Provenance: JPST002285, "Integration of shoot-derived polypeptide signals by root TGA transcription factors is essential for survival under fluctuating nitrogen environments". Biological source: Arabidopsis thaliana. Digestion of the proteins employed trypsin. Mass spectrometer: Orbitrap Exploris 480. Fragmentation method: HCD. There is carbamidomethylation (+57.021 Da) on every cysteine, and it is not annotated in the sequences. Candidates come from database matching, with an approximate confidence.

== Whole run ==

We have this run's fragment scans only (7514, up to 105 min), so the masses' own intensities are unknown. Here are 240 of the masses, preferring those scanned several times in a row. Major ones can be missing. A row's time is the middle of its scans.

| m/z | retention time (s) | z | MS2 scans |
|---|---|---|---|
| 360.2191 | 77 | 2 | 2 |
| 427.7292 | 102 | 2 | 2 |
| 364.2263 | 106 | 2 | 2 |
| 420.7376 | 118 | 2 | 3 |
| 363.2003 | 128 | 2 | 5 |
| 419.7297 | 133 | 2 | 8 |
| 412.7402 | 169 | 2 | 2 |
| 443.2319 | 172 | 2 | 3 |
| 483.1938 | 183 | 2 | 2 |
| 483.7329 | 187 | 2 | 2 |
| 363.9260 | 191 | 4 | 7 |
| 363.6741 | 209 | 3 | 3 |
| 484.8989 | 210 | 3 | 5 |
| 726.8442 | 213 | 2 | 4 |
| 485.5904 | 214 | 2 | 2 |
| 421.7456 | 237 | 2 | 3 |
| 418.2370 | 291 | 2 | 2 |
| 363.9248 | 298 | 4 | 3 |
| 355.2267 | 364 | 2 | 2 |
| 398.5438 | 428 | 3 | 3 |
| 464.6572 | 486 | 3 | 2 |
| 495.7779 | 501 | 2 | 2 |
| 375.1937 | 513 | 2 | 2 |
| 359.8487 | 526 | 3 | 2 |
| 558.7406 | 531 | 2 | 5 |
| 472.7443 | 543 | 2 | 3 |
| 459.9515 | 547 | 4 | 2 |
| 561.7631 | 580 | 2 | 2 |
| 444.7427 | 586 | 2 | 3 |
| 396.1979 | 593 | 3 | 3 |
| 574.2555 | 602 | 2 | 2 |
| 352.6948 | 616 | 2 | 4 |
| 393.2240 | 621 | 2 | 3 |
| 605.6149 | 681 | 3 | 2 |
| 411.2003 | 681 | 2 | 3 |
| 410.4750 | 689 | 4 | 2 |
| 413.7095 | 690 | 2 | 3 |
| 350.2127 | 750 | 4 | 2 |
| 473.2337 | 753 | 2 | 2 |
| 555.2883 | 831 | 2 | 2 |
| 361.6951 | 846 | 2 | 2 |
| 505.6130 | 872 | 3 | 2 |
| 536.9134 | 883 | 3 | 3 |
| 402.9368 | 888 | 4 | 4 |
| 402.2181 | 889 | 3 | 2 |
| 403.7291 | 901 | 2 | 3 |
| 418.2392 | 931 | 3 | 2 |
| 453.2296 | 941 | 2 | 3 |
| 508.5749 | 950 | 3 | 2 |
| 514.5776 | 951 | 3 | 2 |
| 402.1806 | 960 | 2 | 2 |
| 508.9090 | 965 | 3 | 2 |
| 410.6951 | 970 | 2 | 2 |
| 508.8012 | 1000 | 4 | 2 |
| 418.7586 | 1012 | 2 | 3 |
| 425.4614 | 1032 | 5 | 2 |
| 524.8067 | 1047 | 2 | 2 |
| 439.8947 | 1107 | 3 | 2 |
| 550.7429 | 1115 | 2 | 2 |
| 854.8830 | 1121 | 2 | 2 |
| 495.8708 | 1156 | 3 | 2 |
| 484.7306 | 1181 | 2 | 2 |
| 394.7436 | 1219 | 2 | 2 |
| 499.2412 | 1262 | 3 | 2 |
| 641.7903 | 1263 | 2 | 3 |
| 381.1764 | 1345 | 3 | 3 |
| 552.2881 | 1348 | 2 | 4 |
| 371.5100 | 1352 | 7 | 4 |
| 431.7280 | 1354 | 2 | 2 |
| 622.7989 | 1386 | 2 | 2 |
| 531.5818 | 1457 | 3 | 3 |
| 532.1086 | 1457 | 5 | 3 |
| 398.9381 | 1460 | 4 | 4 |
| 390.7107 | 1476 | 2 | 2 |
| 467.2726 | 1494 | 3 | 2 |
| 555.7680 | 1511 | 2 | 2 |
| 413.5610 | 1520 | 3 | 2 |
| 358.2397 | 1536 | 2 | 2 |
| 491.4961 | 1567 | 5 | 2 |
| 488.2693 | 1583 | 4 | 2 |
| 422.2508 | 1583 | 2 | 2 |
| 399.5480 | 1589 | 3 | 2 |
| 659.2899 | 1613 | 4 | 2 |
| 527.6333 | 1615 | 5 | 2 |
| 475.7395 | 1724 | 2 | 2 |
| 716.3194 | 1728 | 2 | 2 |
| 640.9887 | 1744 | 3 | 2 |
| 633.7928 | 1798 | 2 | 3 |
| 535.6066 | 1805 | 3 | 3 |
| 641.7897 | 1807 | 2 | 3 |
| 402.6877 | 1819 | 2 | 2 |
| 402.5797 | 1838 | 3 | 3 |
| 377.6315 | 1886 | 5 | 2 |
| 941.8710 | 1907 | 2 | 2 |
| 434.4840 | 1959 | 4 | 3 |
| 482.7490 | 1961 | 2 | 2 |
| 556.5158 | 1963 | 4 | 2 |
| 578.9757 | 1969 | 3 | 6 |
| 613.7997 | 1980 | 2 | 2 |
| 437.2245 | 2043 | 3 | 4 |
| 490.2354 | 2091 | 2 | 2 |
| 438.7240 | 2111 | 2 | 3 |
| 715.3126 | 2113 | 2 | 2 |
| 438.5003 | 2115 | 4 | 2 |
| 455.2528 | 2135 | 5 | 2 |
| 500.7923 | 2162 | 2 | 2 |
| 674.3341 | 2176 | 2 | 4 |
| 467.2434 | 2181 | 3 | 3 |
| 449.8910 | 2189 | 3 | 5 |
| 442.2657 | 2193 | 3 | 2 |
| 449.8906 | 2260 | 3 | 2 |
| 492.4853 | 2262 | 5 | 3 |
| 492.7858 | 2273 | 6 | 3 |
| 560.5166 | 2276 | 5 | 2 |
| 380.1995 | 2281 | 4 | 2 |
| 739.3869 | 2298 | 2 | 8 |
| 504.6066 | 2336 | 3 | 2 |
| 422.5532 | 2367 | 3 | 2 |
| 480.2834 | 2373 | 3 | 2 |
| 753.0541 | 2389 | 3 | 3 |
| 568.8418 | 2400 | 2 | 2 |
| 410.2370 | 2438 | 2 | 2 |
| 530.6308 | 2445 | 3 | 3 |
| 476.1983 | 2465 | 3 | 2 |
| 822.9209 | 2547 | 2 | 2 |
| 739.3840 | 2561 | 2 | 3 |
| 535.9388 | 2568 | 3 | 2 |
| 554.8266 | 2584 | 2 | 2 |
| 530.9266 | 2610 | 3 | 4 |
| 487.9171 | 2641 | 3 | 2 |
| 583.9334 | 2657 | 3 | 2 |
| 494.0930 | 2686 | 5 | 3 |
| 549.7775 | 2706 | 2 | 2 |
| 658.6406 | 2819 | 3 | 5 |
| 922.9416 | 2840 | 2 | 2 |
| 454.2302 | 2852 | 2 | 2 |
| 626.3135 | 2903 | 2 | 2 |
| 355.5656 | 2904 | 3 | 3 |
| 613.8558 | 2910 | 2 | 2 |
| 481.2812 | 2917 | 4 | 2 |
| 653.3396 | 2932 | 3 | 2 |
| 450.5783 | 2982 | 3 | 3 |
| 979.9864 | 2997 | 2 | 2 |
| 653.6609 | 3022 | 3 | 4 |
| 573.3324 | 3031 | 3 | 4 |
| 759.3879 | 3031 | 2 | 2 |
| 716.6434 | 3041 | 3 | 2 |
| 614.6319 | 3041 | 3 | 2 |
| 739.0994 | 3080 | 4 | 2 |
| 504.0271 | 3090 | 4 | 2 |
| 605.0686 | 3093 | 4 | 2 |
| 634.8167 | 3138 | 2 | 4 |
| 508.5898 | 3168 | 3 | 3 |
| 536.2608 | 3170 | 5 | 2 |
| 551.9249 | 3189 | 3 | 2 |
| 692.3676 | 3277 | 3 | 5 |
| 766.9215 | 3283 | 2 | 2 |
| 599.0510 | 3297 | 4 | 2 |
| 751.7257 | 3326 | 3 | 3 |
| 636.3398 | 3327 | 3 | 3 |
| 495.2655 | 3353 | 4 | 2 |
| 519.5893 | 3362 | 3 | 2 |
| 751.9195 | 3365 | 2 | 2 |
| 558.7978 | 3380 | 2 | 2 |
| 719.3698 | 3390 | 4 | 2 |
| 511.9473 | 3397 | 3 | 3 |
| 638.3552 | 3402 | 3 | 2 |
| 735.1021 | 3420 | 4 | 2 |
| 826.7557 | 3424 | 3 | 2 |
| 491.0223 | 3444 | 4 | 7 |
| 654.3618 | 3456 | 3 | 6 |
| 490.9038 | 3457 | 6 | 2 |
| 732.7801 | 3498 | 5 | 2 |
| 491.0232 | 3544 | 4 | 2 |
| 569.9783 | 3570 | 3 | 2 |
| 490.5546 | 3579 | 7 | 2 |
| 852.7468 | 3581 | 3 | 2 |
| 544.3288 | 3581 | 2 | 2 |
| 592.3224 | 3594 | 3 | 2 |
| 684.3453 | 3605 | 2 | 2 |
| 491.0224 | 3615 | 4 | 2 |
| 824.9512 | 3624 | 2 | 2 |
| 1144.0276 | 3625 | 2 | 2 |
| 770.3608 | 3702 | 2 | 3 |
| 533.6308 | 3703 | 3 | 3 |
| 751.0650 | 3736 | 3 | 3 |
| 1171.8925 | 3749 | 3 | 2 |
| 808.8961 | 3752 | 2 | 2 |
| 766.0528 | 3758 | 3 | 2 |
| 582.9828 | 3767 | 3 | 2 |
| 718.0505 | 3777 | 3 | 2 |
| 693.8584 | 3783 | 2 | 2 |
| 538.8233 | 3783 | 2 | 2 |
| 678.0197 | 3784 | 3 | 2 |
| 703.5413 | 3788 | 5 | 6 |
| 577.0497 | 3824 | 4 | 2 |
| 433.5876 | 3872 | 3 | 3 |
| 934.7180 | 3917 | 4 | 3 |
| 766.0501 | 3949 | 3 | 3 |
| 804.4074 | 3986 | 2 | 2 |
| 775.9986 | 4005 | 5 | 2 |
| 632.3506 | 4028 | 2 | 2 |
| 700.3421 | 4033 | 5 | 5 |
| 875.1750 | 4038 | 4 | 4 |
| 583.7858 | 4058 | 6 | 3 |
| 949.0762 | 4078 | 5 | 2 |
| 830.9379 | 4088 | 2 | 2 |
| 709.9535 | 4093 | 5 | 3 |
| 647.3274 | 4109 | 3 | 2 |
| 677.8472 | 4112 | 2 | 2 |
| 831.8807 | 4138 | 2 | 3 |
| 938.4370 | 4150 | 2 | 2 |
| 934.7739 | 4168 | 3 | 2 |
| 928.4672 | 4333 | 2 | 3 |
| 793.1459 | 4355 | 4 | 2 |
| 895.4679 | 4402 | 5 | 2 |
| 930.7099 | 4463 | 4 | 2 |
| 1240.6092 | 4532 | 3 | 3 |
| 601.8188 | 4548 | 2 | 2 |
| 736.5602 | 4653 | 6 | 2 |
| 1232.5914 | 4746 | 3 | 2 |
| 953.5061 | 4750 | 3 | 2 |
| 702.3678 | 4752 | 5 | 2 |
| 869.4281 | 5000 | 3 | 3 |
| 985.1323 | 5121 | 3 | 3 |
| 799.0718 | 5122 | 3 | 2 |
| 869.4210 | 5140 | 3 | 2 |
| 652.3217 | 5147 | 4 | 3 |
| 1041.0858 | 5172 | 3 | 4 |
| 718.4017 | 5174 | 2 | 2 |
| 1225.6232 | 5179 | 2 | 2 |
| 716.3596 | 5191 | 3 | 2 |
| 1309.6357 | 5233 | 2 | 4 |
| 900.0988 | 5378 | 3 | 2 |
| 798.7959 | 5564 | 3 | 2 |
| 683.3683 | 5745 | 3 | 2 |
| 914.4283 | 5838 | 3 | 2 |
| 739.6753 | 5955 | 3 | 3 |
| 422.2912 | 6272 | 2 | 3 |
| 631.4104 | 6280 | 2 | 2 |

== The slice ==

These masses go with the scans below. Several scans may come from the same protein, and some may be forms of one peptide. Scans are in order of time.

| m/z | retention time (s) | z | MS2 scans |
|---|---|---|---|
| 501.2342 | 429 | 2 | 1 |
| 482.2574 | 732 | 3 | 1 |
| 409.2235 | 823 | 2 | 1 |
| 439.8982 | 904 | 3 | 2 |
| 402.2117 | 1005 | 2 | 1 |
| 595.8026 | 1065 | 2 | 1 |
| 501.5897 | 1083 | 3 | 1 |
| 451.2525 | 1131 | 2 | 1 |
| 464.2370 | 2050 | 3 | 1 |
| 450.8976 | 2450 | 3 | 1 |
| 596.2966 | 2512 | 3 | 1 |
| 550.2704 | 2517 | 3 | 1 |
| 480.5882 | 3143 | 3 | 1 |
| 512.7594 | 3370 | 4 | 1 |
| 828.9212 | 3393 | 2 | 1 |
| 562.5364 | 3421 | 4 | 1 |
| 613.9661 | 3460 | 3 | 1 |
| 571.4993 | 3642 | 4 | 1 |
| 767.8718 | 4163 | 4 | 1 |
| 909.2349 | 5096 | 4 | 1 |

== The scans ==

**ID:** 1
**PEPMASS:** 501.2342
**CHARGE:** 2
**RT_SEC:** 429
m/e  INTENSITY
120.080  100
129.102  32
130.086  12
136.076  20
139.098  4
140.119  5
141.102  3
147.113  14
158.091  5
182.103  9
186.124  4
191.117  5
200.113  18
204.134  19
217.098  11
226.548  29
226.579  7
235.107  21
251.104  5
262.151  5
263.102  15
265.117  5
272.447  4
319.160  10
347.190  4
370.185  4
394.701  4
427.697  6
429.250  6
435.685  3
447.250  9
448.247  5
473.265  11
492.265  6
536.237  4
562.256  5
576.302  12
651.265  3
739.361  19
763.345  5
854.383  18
Ion assignments: [(147.113, "y1"), (204.134, "y2"), (319.160, "y3"), (576.302, "y5"), (739.361, "y6"), (370.185, "y6^2"), (854.383, "y7"), (427.697, "y7^2"), (263.102, "b2"), (129.102, "y1-H2O"), (130.086, "y1-NH3"), (186.124, "y2-H2O"), (235.107, "a2"), (536.237, "internal DYEK"), (120.080, "F immonium"), (136.076, "Y immonium")]
Top hit: FDYEKDGK - 99%
Source protein: Jacalin-related lectin 35 (JAL35, O04309) (or a close relative)

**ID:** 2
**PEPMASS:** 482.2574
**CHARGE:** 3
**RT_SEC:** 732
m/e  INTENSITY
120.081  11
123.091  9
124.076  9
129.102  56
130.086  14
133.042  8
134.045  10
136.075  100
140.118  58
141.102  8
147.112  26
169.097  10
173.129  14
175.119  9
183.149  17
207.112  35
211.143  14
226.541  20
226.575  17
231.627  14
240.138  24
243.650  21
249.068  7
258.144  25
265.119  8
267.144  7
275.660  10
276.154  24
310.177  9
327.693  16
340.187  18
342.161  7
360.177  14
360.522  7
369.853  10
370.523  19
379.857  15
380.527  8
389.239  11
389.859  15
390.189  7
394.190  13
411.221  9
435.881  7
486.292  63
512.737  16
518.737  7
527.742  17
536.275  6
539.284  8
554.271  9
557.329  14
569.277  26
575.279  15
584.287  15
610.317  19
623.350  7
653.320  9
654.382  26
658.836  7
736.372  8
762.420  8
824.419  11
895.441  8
Ion assignments: [(147.112, "y1"), (310.177, "y2"), (539.284, "y4"), (610.317, "y5"), (824.419, "y7"), (895.441, "y8"), (658.836, "y13^2"), (240.138, "b5^2"), (275.660, "b6^2"), (736.372, "b8"), (129.102, "y1-H2O"), (130.086, "y1-NH3"), (169.097, "b2-NH3"), (231.627, "b5-NH3^2"), (267.144, "b6-NH3^2"), (360.177, "b8-NH3^2"), (136.075, "Y immonium")]
Top hit: KGGVHAADVATQYK - 99%
Source protein: Mitochondrial outer membrane protein porin 2 (VDAC2, Q9FJX3)

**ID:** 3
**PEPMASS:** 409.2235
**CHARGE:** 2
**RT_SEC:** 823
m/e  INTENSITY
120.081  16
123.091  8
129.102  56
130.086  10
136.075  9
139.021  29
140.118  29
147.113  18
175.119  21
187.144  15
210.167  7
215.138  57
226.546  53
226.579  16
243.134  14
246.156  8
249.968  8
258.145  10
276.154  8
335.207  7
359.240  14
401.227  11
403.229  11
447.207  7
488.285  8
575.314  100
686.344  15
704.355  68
Ion assignments: [(175.119, "y1"), (246.156, "y2"), (359.240, "y3"), (488.285, "y4"), (575.314, "y5"), (704.355, "y6"), (243.134, "b2"), (686.344, "y6-H2O"), (215.138, "a2")]
Top hit: LESEIAR - 45% / IESELAR - 45%
Source protein: Sulfite exporter TauE/SafE family protein 5 (At4g21250, F4JIP9)

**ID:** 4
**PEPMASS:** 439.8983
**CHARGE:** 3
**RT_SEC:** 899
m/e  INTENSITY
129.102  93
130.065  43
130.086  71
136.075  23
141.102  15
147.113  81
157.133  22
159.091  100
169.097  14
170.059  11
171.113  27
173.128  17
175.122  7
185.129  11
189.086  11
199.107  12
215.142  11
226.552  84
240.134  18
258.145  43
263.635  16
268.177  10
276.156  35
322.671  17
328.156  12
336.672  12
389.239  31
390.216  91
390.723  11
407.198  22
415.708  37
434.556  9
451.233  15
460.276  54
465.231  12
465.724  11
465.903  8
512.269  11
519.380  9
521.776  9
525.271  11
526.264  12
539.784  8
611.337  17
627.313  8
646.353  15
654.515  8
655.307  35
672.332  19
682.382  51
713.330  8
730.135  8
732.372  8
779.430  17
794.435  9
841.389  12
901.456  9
Ion assignments: [(147.113, "y1"), (276.156, "y2"), (389.239, "y3"), (460.276, "y4"), (646.353, "y5"), (672.332, "b5"), (336.672, "b5^2"), (465.231, "b7^2"), (521.776, "b8^2"), (129.102, "y1-H2O"), (130.086, "y1-NH3"), (258.145, "y2-H2O"), (268.177, "b2-NH3"), (525.271, "b4-H2O"), (526.264, "b4-NH3"), (263.635, "b4-NH3^2"), (655.307, "b5-NH3"), (328.156, "b5-NH3^2"), (841.389, "b6-NH3"), (157.133, "internal AL-CO"), (185.129, "internal AL"), (159.091, "W immonium")]
Top hit: KREEEWALEK - 99%
Source protein: Large ribosomal subunit protein uL30y (RPL7B, P60040)

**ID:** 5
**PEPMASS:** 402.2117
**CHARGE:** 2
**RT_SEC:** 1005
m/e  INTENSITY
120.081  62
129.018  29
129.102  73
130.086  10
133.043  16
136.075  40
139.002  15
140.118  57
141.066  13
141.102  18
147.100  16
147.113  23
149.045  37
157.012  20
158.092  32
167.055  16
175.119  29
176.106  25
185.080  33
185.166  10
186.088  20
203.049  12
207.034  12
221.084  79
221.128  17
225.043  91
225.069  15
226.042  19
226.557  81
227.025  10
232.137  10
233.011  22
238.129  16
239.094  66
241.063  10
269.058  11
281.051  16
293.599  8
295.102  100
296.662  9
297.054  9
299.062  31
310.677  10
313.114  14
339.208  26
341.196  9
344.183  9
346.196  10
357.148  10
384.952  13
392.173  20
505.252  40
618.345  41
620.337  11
Ion assignments: [(175.119, "y1"), (232.137, "y2"), (392.173, "y3"), (505.252, "y4"), (618.345, "y5"), (186.088, "b2"), (158.092, "a2"), (133.043, "C(cam) immonium")]
Top hit: NALLCGR - 85% / anything else - 15%
Source protein: hypothetical protein (AXX17_At1g70610, A0A178WJJ9)

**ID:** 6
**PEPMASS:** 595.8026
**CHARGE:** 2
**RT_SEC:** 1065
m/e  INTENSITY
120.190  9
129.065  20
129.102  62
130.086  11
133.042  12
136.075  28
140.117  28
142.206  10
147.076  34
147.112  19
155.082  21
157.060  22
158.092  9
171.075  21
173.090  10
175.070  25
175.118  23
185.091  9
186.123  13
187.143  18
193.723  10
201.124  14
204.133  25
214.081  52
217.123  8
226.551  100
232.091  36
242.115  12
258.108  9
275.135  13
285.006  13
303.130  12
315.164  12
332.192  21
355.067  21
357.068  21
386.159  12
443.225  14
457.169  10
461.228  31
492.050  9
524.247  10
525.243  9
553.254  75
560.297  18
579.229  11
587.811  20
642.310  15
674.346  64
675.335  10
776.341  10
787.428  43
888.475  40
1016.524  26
Ion assignments: [(147.112, "y1"), (204.133, "y2"), (332.192, "y3"), (461.228, "y4"), (560.297, "y5"), (674.346, "y6"), (787.428, "y7"), (888.475, "y8"), (1016.524, "y10"), (175.070, "b2"), (232.091, "b3"), (303.130, "b4"), (129.102, "y1-H2O"), (130.086, "y1-NH3"), (186.123, "y2-H2O"), (315.164, "y3-NH3"), (443.225, "y4-H2O"), (157.060, "b2-H2O"), (214.081, "b3-H2O"), (386.159, "b5-H2O"), (147.076, "a2"), (275.135, "a4"), (129.065, "internal GA"), (155.082, "internal AT-H2O"), (173.090, "internal AT"), (258.108, "internal EQ")]
Top hit: SSGATLNVEQGK - 99%
Source protein: hypothetical protein (AXX17_At1g70610, A0A178WJJ9)

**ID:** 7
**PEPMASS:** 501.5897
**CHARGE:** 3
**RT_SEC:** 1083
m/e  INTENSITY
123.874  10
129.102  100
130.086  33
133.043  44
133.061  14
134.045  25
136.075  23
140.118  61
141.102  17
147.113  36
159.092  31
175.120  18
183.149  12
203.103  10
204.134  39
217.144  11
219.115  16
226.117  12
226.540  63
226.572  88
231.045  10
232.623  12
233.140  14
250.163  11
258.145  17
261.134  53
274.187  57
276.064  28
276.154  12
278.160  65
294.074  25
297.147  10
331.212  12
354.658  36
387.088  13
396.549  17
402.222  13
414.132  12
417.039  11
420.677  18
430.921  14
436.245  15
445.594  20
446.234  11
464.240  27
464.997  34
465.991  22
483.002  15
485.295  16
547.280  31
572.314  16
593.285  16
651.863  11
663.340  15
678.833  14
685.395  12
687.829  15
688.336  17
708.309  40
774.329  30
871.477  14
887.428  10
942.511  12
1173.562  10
Ion assignments: [(147.113, "y1"), (204.134, "y2"), (572.314, "y5"), (685.395, "y6"), (871.477, "y7"), (436.245, "y7^2"), (942.511, "y8"), (687.829, "y12^2"), (678.833, "b12^2"), (129.102, "y1-H2O"), (130.086, "y1-NH3"), (593.285, "y10-H2O^2"), (226.117, "b2-NH3"), (133.043, "C(cam) immonium"), (159.092, "W immonium"), (688.336, "y12^2 isotope")]
Top hit: KNGTCAWLRPDGK - 99%
Source protein: S-adenosylmethionine synthase 1 (SAM1, P23686)

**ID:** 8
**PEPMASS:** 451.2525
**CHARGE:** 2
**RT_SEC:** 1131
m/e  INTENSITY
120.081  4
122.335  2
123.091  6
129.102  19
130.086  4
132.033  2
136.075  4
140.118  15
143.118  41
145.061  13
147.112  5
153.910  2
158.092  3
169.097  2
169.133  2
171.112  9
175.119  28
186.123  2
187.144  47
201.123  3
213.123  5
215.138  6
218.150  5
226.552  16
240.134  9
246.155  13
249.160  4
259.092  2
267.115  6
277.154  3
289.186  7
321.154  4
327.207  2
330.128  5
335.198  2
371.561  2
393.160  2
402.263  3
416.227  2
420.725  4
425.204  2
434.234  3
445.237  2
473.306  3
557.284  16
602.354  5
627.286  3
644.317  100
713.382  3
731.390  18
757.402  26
Ion assignments: [(147.112, "y1"), (218.150, "y2"), (289.186, "y3"), (473.306, "y5"), (602.354, "y6"), (731.390, "y7"), (171.112, "b2"), (129.102, "y1-H2O"), (130.086, "y1-NH3"), (201.123, "y2-NH3"), (713.382, "y7-H2O"), (143.118, "a2"), (330.128, "internal EEA")]
Top hit: AVEEALAAK - 99%
Source protein: FHA domain-containing protein DDL (DDL, Q8W4D8)

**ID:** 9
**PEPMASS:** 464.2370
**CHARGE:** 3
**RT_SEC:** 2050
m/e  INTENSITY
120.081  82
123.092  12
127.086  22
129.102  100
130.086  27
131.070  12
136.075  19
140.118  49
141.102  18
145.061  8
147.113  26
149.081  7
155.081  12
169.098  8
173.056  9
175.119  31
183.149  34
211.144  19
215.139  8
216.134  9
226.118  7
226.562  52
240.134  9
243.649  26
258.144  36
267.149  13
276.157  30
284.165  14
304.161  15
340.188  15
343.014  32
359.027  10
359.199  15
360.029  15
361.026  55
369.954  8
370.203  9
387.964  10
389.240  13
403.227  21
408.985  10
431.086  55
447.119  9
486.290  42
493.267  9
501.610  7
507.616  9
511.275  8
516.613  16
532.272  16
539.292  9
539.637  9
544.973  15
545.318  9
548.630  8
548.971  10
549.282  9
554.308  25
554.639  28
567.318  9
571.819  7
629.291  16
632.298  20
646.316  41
Ion assignments: [(175.119, "y1"), (304.161, "y2"), (403.227, "y3"), (532.272, "y4"), (646.316, "y5"), (155.081, "b2"), (370.203, "b4"), (632.298, "b6"), (629.291, "y5-NH3"), (127.086, "a2"), (120.081, "F immonium")]
Top hit: GPSKDFINEVER - 99%
Source protein: T-complex protein 1 subunit gamma (CCT3, Q84WV1)

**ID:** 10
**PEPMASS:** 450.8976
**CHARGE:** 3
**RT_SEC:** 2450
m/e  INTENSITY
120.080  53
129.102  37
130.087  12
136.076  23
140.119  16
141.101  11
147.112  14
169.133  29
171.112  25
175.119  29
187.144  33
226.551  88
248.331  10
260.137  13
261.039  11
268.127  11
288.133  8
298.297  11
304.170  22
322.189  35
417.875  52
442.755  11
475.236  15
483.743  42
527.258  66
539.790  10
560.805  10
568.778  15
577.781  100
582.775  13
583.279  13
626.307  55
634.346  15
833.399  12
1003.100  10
Ion assignments: [(175.119, "y1"), (322.189, "y2"), (304.170, "y4^2"), (483.743, "y7^2"), (527.258, "y8^2"), (577.781, "y9^2"), (626.307, "y10^2"), (417.875, "y10^3"), (568.778, "y9-H2O^2"), (169.133, "a2"), (120.080, "F immonium")]
Top hit: VPTSPFDREFR - 99%
Source protein: Xyloglucan endotransglucosylase/hydrolase protein 31 (XTH31, P93046)

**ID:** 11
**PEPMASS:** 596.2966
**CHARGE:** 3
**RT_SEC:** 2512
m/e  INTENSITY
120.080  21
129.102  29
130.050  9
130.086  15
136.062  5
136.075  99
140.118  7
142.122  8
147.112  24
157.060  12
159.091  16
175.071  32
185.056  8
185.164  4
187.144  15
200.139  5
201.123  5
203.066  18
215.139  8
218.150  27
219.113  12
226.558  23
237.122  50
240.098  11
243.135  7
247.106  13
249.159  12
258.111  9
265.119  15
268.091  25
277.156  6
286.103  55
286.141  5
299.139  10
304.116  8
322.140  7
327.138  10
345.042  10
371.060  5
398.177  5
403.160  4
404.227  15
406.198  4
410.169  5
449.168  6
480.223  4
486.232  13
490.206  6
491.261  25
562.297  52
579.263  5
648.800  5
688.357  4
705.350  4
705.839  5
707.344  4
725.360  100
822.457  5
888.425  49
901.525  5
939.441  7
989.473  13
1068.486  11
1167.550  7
Ion assignments: [(147.112, "y1"), (218.150, "y2"), (939.441, "y8"), (1068.486, "y9"), (1167.550, "y10"), (648.800, "y11^2"), (215.139, "b2"), (129.102, "y1-H2O"), (130.086, "y1-NH3"), (200.139, "y2-H2O"), (201.123, "y2-NH3"), (187.144, "a2"), (240.098, "internal GEA-H2O"), (258.111, "internal GEA"), (406.198, "internal YLE"), (136.075, "Y immonium")]
Top hit: ITYLEVEYEKDGEAK - 99%
Source protein: Jacalin-related lectin 22 (JAL22, O80950)

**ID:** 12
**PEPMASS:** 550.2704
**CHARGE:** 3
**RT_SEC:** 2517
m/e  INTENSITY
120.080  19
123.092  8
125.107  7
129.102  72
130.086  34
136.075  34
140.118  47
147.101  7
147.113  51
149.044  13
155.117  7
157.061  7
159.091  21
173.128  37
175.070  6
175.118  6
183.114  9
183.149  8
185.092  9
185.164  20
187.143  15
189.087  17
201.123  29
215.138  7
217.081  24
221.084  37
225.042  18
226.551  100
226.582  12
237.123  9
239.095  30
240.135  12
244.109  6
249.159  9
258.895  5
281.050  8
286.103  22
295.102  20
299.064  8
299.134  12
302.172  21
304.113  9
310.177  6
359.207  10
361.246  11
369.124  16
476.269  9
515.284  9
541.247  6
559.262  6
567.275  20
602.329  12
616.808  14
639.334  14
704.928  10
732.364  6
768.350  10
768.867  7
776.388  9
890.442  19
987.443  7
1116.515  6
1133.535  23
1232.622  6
Ion assignments: [(147.113, "y1"), (361.246, "y3"), (476.269, "y4"), (639.334, "y5"), (776.388, "y6"), (890.442, "y7"), (1133.535, "y9"), (567.275, "y9^2"), (1232.622, "y10"), (616.808, "y10^2"), (768.350, "y13^2"), (201.123, "b2"), (129.102, "y1-H2O"), (130.086, "y1-NH3"), (1116.515, "y9-NH3"), (183.114, "b2-H2O"), (173.128, "a2"), (286.103, "internal SSE-H2O"), (304.113, "internal SSE"), (136.075, "Y immonium"), (159.091, "W immonium")]
Top hit: LSSEVGWNHYDTIK - 99%
Source protein: Large ribosomal subunit protein uL13y (RPL13AB, Q9LRX8) (or a close relative)

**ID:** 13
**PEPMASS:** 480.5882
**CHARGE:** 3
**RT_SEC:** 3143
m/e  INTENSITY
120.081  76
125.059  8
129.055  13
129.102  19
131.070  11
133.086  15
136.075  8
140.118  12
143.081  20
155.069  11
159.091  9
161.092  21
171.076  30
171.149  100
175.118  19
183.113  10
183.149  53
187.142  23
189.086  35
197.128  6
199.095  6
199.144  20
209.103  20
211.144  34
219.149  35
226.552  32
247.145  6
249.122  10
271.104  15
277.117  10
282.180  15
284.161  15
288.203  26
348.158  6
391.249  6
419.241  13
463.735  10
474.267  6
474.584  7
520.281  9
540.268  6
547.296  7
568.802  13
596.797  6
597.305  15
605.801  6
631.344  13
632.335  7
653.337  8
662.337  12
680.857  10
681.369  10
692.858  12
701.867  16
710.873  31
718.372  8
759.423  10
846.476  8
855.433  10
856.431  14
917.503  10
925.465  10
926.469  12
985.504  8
Ion assignments: [(175.118, "y1"), (288.203, "y2"), (631.344, "y5"), (759.423, "y6"), (846.476, "y7"), (917.503, "y8"), (597.305, "y10^2"), (247.145, "b2"), (219.149, "a2"), (474.584, "precursor-H2O^3"), (348.158, "internal FEA"), (120.081, "F immonium")]
Top hit: FVFEASKVEDLR - 99%
Source protein: HSR201 like protein (At4g15390, Q0WLD8)

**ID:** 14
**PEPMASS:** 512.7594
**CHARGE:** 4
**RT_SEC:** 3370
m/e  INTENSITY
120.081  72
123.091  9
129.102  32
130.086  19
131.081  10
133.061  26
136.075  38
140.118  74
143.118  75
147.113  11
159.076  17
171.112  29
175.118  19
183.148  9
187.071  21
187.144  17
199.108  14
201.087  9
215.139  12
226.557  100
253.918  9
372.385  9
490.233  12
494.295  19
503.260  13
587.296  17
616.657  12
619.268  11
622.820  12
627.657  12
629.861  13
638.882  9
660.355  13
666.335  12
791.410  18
Ion assignments: [(147.113, "y1"), (791.410, "y6"), (666.335, "y11^2"), (490.233, "b4"), (129.102, "y1-H2O"), (130.086, "y1-NH3")]
Top hit: KTMEINPENSIMDELRK - 90%
Source protein: Heat shock protein 90-2 (HSP90-2, P55737) (or a close relative)

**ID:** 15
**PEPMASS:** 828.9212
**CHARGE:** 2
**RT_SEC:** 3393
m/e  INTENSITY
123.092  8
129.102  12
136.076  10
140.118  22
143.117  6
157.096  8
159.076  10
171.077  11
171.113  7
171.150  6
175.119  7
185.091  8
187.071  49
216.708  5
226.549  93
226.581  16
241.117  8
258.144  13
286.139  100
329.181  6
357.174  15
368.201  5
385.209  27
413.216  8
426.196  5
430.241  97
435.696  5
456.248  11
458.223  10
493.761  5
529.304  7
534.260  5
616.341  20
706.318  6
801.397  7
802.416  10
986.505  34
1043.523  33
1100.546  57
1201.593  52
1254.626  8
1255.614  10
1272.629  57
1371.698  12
Ion assignments: [(175.119, "y1"), (430.241, "y4"), (529.304, "y5"), (616.341, "y6"), (802.416, "y7"), (986.505, "y9"), (493.761, "y9^2"), (1043.523, "y10"), (1100.546, "y11"), (1201.593, "y12"), (1272.629, "y13"), (1371.698, "y14"), (187.071, "b2"), (286.139, "b3"), (385.209, "b4"), (456.248, "b5"), (413.216, "y4-NH3"), (1254.626, "y13-H2O"), (1255.614, "y13-NH3"), (159.076, "a2"), (258.144, "a3"), (143.117, "internal AV-CO"), (157.096, "internal PS-CO"), (171.113, "internal AV"), (185.091, "internal PS"), (329.181, "internal VATG")]
Top hit: DAVVATGGPSWSVPTGR - 99%
Source protein: Peroxidase 30 (PER30, Q9LSY7)

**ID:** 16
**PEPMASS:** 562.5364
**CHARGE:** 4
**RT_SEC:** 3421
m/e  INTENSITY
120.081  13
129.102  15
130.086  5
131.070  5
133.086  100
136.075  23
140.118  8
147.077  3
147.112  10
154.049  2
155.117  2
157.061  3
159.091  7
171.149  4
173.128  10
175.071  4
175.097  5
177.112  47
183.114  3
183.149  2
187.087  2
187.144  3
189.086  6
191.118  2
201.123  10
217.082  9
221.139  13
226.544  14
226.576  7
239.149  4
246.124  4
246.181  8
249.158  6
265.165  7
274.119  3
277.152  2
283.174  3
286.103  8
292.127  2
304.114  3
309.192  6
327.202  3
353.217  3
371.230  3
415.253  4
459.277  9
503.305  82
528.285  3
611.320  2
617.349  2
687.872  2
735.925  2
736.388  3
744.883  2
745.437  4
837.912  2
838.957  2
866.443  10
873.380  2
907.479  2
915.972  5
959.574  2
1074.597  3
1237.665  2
Against scan 12, this peptide measures about 598.33 Da heavier. Shared peaks include scan 12's b2 and y1. Moved by the same mass, divided by the ion's charge: scan 12's y3 to 959.574 (y8 here), y4 to 1074.597 (y9 here), y5 to 1237.665 (y10 here), y9^2 to 866.443 (y14^2 here), y10^2 to 915.972 (y15^2 here).
Ion assignments: [(147.112, "y1"), (246.181, "y2"), (617.349, "y5"), (745.437, "y6"), (959.574, "y8"), (1074.597, "y9"), (1237.665, "y10"), (687.872, "y11^2"), (744.883, "y12^2"), (837.912, "y13^2"), (866.443, "y14^2"), (915.972, "y15^2"), (201.123, "b2"), (129.102, "y1-H2O"), (130.086, "y1-NH3"), (183.114, "b2-H2O"), (173.128, "a2"), (286.103, "internal SSE-H2O"), (304.114, "internal SSE"), (353.217, "internal IKE-H2O"), (371.230, "internal IKE"), (136.075, "Y immonium"), (159.091, "W immonium")]
Top hit: LSSEVGWNHYDTIKELEVK - 99%
Source protein: Large ribosomal subunit protein uL13y (RPL13AB, Q9LRX8)

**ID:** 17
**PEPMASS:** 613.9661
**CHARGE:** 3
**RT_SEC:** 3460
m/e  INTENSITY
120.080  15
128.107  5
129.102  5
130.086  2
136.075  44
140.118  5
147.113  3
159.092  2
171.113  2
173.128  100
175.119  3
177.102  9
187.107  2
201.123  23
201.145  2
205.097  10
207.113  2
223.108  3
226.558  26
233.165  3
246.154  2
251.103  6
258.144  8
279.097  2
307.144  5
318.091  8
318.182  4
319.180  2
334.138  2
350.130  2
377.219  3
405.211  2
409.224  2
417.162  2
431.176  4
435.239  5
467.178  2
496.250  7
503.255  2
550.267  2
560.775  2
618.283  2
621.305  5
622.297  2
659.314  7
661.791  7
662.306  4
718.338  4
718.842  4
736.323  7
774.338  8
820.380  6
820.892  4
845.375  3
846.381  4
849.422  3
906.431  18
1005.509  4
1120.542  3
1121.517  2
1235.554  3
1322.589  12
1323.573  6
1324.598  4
Ion assignments: [(147.113, "y1"), (307.144, "y2"), (435.239, "y3"), (550.267, "y4"), (621.305, "y5"), (736.323, "y6"), (849.422, "y7"), (906.431, "y8"), (1005.509, "y9"), (503.255, "y9^2"), (1120.542, "y10"), (560.775, "y10^2"), (1235.554, "y11"), (618.283, "y11^2"), (1322.589, "y12"), (661.791, "y12^2"), (718.338, "y13^2"), (820.380, "y15^2"), (201.123, "b2"), (258.144, "b3"), (405.211, "b4"), (129.102, "y1-H2O"), (130.086, "y1-NH3"), (173.128, "a2"), (377.219, "a4"), (171.113, "internal IG"), (177.102, "internal GF-CO"), (205.097, "internal GF"), (318.091, "internal SDD"), (318.182, "internal IGF"), (417.162, "internal SDDV"), (431.176, "internal ISDD"), (120.080, "F immonium"), (718.842, "y13^2 isotope")]
Top hit: SIGFISDDVGLDADKCK - 99%
Source protein: S-adenosylmethionine synthase 2 (SAM2, P17562)

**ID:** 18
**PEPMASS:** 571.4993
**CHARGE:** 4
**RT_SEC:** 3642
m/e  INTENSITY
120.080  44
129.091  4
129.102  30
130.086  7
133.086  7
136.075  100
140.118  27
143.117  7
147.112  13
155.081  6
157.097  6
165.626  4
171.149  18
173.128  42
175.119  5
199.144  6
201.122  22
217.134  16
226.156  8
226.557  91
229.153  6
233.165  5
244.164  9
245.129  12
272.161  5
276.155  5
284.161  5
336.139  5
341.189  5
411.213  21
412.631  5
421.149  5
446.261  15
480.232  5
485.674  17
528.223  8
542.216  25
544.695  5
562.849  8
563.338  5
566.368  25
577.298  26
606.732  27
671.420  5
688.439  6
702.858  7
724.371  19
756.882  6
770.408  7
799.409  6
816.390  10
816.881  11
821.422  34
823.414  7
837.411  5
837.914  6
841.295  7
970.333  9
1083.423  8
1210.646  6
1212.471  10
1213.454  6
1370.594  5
Ion assignments: [(147.112, "y1"), (276.155, "y2"), (446.261, "y4"), (577.298, "y5"), (724.371, "y6"), (821.422, "y7"), (411.213, "y7^2"), (841.295, "b7"), (421.149, "b7^2"), (970.333, "b8"), (485.674, "b8^2"), (1083.423, "b9"), (542.216, "b9^2"), (1212.471, "b10"), (606.732, "b10^2"), (129.102, "y1-H2O"), (130.086, "y1-NH3"), (412.631, "b7-NH3^2"), (217.134, "internal PF-CO"), (245.129, "internal PF"), (336.139, "internal FMG"), (120.080, "F immonium"), (136.075, "Y immonium")]
Top hit: KDDDHDDELEYSPFMGIEK - 99%
Source protein: Coatomer subunit gamma (At4g34450, Q0WW26)

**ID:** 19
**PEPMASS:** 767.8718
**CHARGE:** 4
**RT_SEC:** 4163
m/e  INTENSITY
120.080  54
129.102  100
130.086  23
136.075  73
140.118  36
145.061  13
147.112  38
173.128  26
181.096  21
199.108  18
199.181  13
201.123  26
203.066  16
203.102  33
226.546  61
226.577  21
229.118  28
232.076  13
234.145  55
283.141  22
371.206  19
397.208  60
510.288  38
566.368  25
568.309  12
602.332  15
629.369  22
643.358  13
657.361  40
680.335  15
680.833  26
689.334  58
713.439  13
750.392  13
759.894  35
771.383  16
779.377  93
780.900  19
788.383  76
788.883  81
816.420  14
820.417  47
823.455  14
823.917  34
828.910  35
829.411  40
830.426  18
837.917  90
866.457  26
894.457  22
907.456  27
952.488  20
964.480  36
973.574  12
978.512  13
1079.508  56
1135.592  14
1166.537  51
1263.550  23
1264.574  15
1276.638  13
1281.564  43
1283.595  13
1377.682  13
Ion assignments: [(147.112, "y1"), (234.145, "y2"), (397.208, "y3"), (199.108, "y3^2"), (510.288, "y4"), (657.361, "y5"), (820.417, "y6"), (907.456, "y7"), (129.102, "y1-H2O"), (130.086, "y1-NH3"), (120.080, "F immonium"), (136.075, "Y immonium")]
Top hit: NGELEQDYKNTLPVLDSDESYFLYSK isolated at M+1 - 70% / N(+0.98)GELEQDYKNTLPVLDSDESYFLYSK - 20% / anything else - 10%

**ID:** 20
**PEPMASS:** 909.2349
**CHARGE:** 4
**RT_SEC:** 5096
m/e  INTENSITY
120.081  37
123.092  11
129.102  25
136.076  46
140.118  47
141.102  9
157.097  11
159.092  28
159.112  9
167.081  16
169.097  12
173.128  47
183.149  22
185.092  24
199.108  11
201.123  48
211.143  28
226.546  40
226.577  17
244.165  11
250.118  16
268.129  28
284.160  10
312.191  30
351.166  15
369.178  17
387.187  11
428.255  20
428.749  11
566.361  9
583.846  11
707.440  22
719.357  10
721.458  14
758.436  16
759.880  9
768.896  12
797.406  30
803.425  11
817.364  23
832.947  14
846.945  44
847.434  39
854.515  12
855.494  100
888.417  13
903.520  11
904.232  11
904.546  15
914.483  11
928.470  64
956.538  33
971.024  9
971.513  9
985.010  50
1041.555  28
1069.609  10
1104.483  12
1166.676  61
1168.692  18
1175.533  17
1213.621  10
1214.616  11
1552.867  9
Ion assignments: [(758.436, "y8"), (855.494, "y9"), (428.255, "y9^2"), (956.538, "y10"), (1069.609, "y11"), (1166.676, "y12"), (583.846, "y12^2"), (1552.867, "y16"), (1213.621, "b12"), (719.357, "b14^2"), (768.896, "b15^2"), (797.406, "b16^2"), (846.945, "b17^2"), (928.470, "b18^2"), (985.010, "b19^2"), (1041.555, "b20^2"), (129.102, "y1-H2O"), (201.123, "y4-NH3^2"), (759.880, "b15-H2O^2"), (157.097, "internal VG"), (167.081, "internal PS-H2O"), (183.149, "internal IP-CO"), (185.092, "internal PS"), (199.108, "internal TP"), (211.143, "internal IP"), (284.160, "internal PVS"), (312.191, "internal TPL"), (387.187, "internal PSTT"), (120.081, "F immonium"), (136.076, "Y immonium"), (1214.616, "b12 isotope")]
Top hit: IVGFHGSSSDLIHSVGVYIIPSTTPLTPPVSGGLTK - 90%
Source protein: Jacalin-related lectin 35 (JAL35, O04309)

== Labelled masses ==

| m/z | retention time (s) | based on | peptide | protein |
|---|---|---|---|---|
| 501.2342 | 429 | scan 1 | FDYEKDGK | JAL35 (or a close relative) |
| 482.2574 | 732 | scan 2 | KGGVHAADVATQYK | VDAC2 |
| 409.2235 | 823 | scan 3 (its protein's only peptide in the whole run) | LESEIAR (I or L uncertain) | At4g21250 (rests on one peptide) |
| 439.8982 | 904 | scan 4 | KREEEWALEK | RPL7B |
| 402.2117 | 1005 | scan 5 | NALLCGR | hypothetical protein (A0A178WJJ9) |
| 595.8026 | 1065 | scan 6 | SSGATLNVEQGK | hypothetical protein (A0A178WJJ9) |
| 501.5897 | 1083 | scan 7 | KNGTCAWLRPDGK | SAM1 |
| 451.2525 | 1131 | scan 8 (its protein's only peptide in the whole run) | AVEEALAAK | DDL (rests on one peptide) |
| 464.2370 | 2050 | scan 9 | GPSKDFINEVER | CCT3 |
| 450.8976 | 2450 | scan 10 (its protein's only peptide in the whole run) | VPTSPFDREFR | XTH31 (rests on one peptide) |
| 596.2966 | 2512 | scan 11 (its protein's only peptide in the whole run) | ITYLEVEYEKDGEAK | JAL22 (rests on one peptide) |
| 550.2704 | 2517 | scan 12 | LSSEVGWNHYDTIK | RPL13AB (or a close relative) |
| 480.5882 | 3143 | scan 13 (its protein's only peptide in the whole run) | FVFEASKVEDLR | HSR201 like protein (Q0WLD8) (rests on one peptide) |
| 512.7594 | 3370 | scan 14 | KTMEINPENSIMDELRK | HSP90-2 (or a close relative) |
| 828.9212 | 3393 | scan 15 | DAVVATGGPSWSVPTGR | PER30 |
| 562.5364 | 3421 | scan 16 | LSSEVGWNHYDTIKELEVK | RPL13AB |
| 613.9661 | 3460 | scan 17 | SIGFISDDVGLDADKCK | SAM2 |
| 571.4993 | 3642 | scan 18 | KDDDHDDELEYSPFMGIEK | At4g34450 |
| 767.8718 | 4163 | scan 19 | NGELEQDYKNTLPVLDSDESYFLYSK isolated at M+1 (uncertain) | - |
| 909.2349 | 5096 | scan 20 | IVGFHGSSSDLIHSVGVYIIPSTTPLTPPVSGGLTK | JAL35 |

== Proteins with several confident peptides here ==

- Scans 1 and 20: 2 peptides of Jacalin-related lectin 35 (JAL35, O04309). These scans cover residues 42-49 and 123-158 of its 451 residues. 1 of the peptides could also come from a close relative.
- Scans 5 and 6: 2 peptides of hypothetical protein (AXX17_At1g70610, A0A178WJJ9). These scans cover residues 198-209 and 526-532 of its 541 residues.
- Scans 12 and 16: 2 peptides of Large ribosomal subunit protein uL13y (RPL13AB, Q9LRX8). These scans cover residues 146-164 of its 206 residues. 1 of the peptides could also come from a close relative.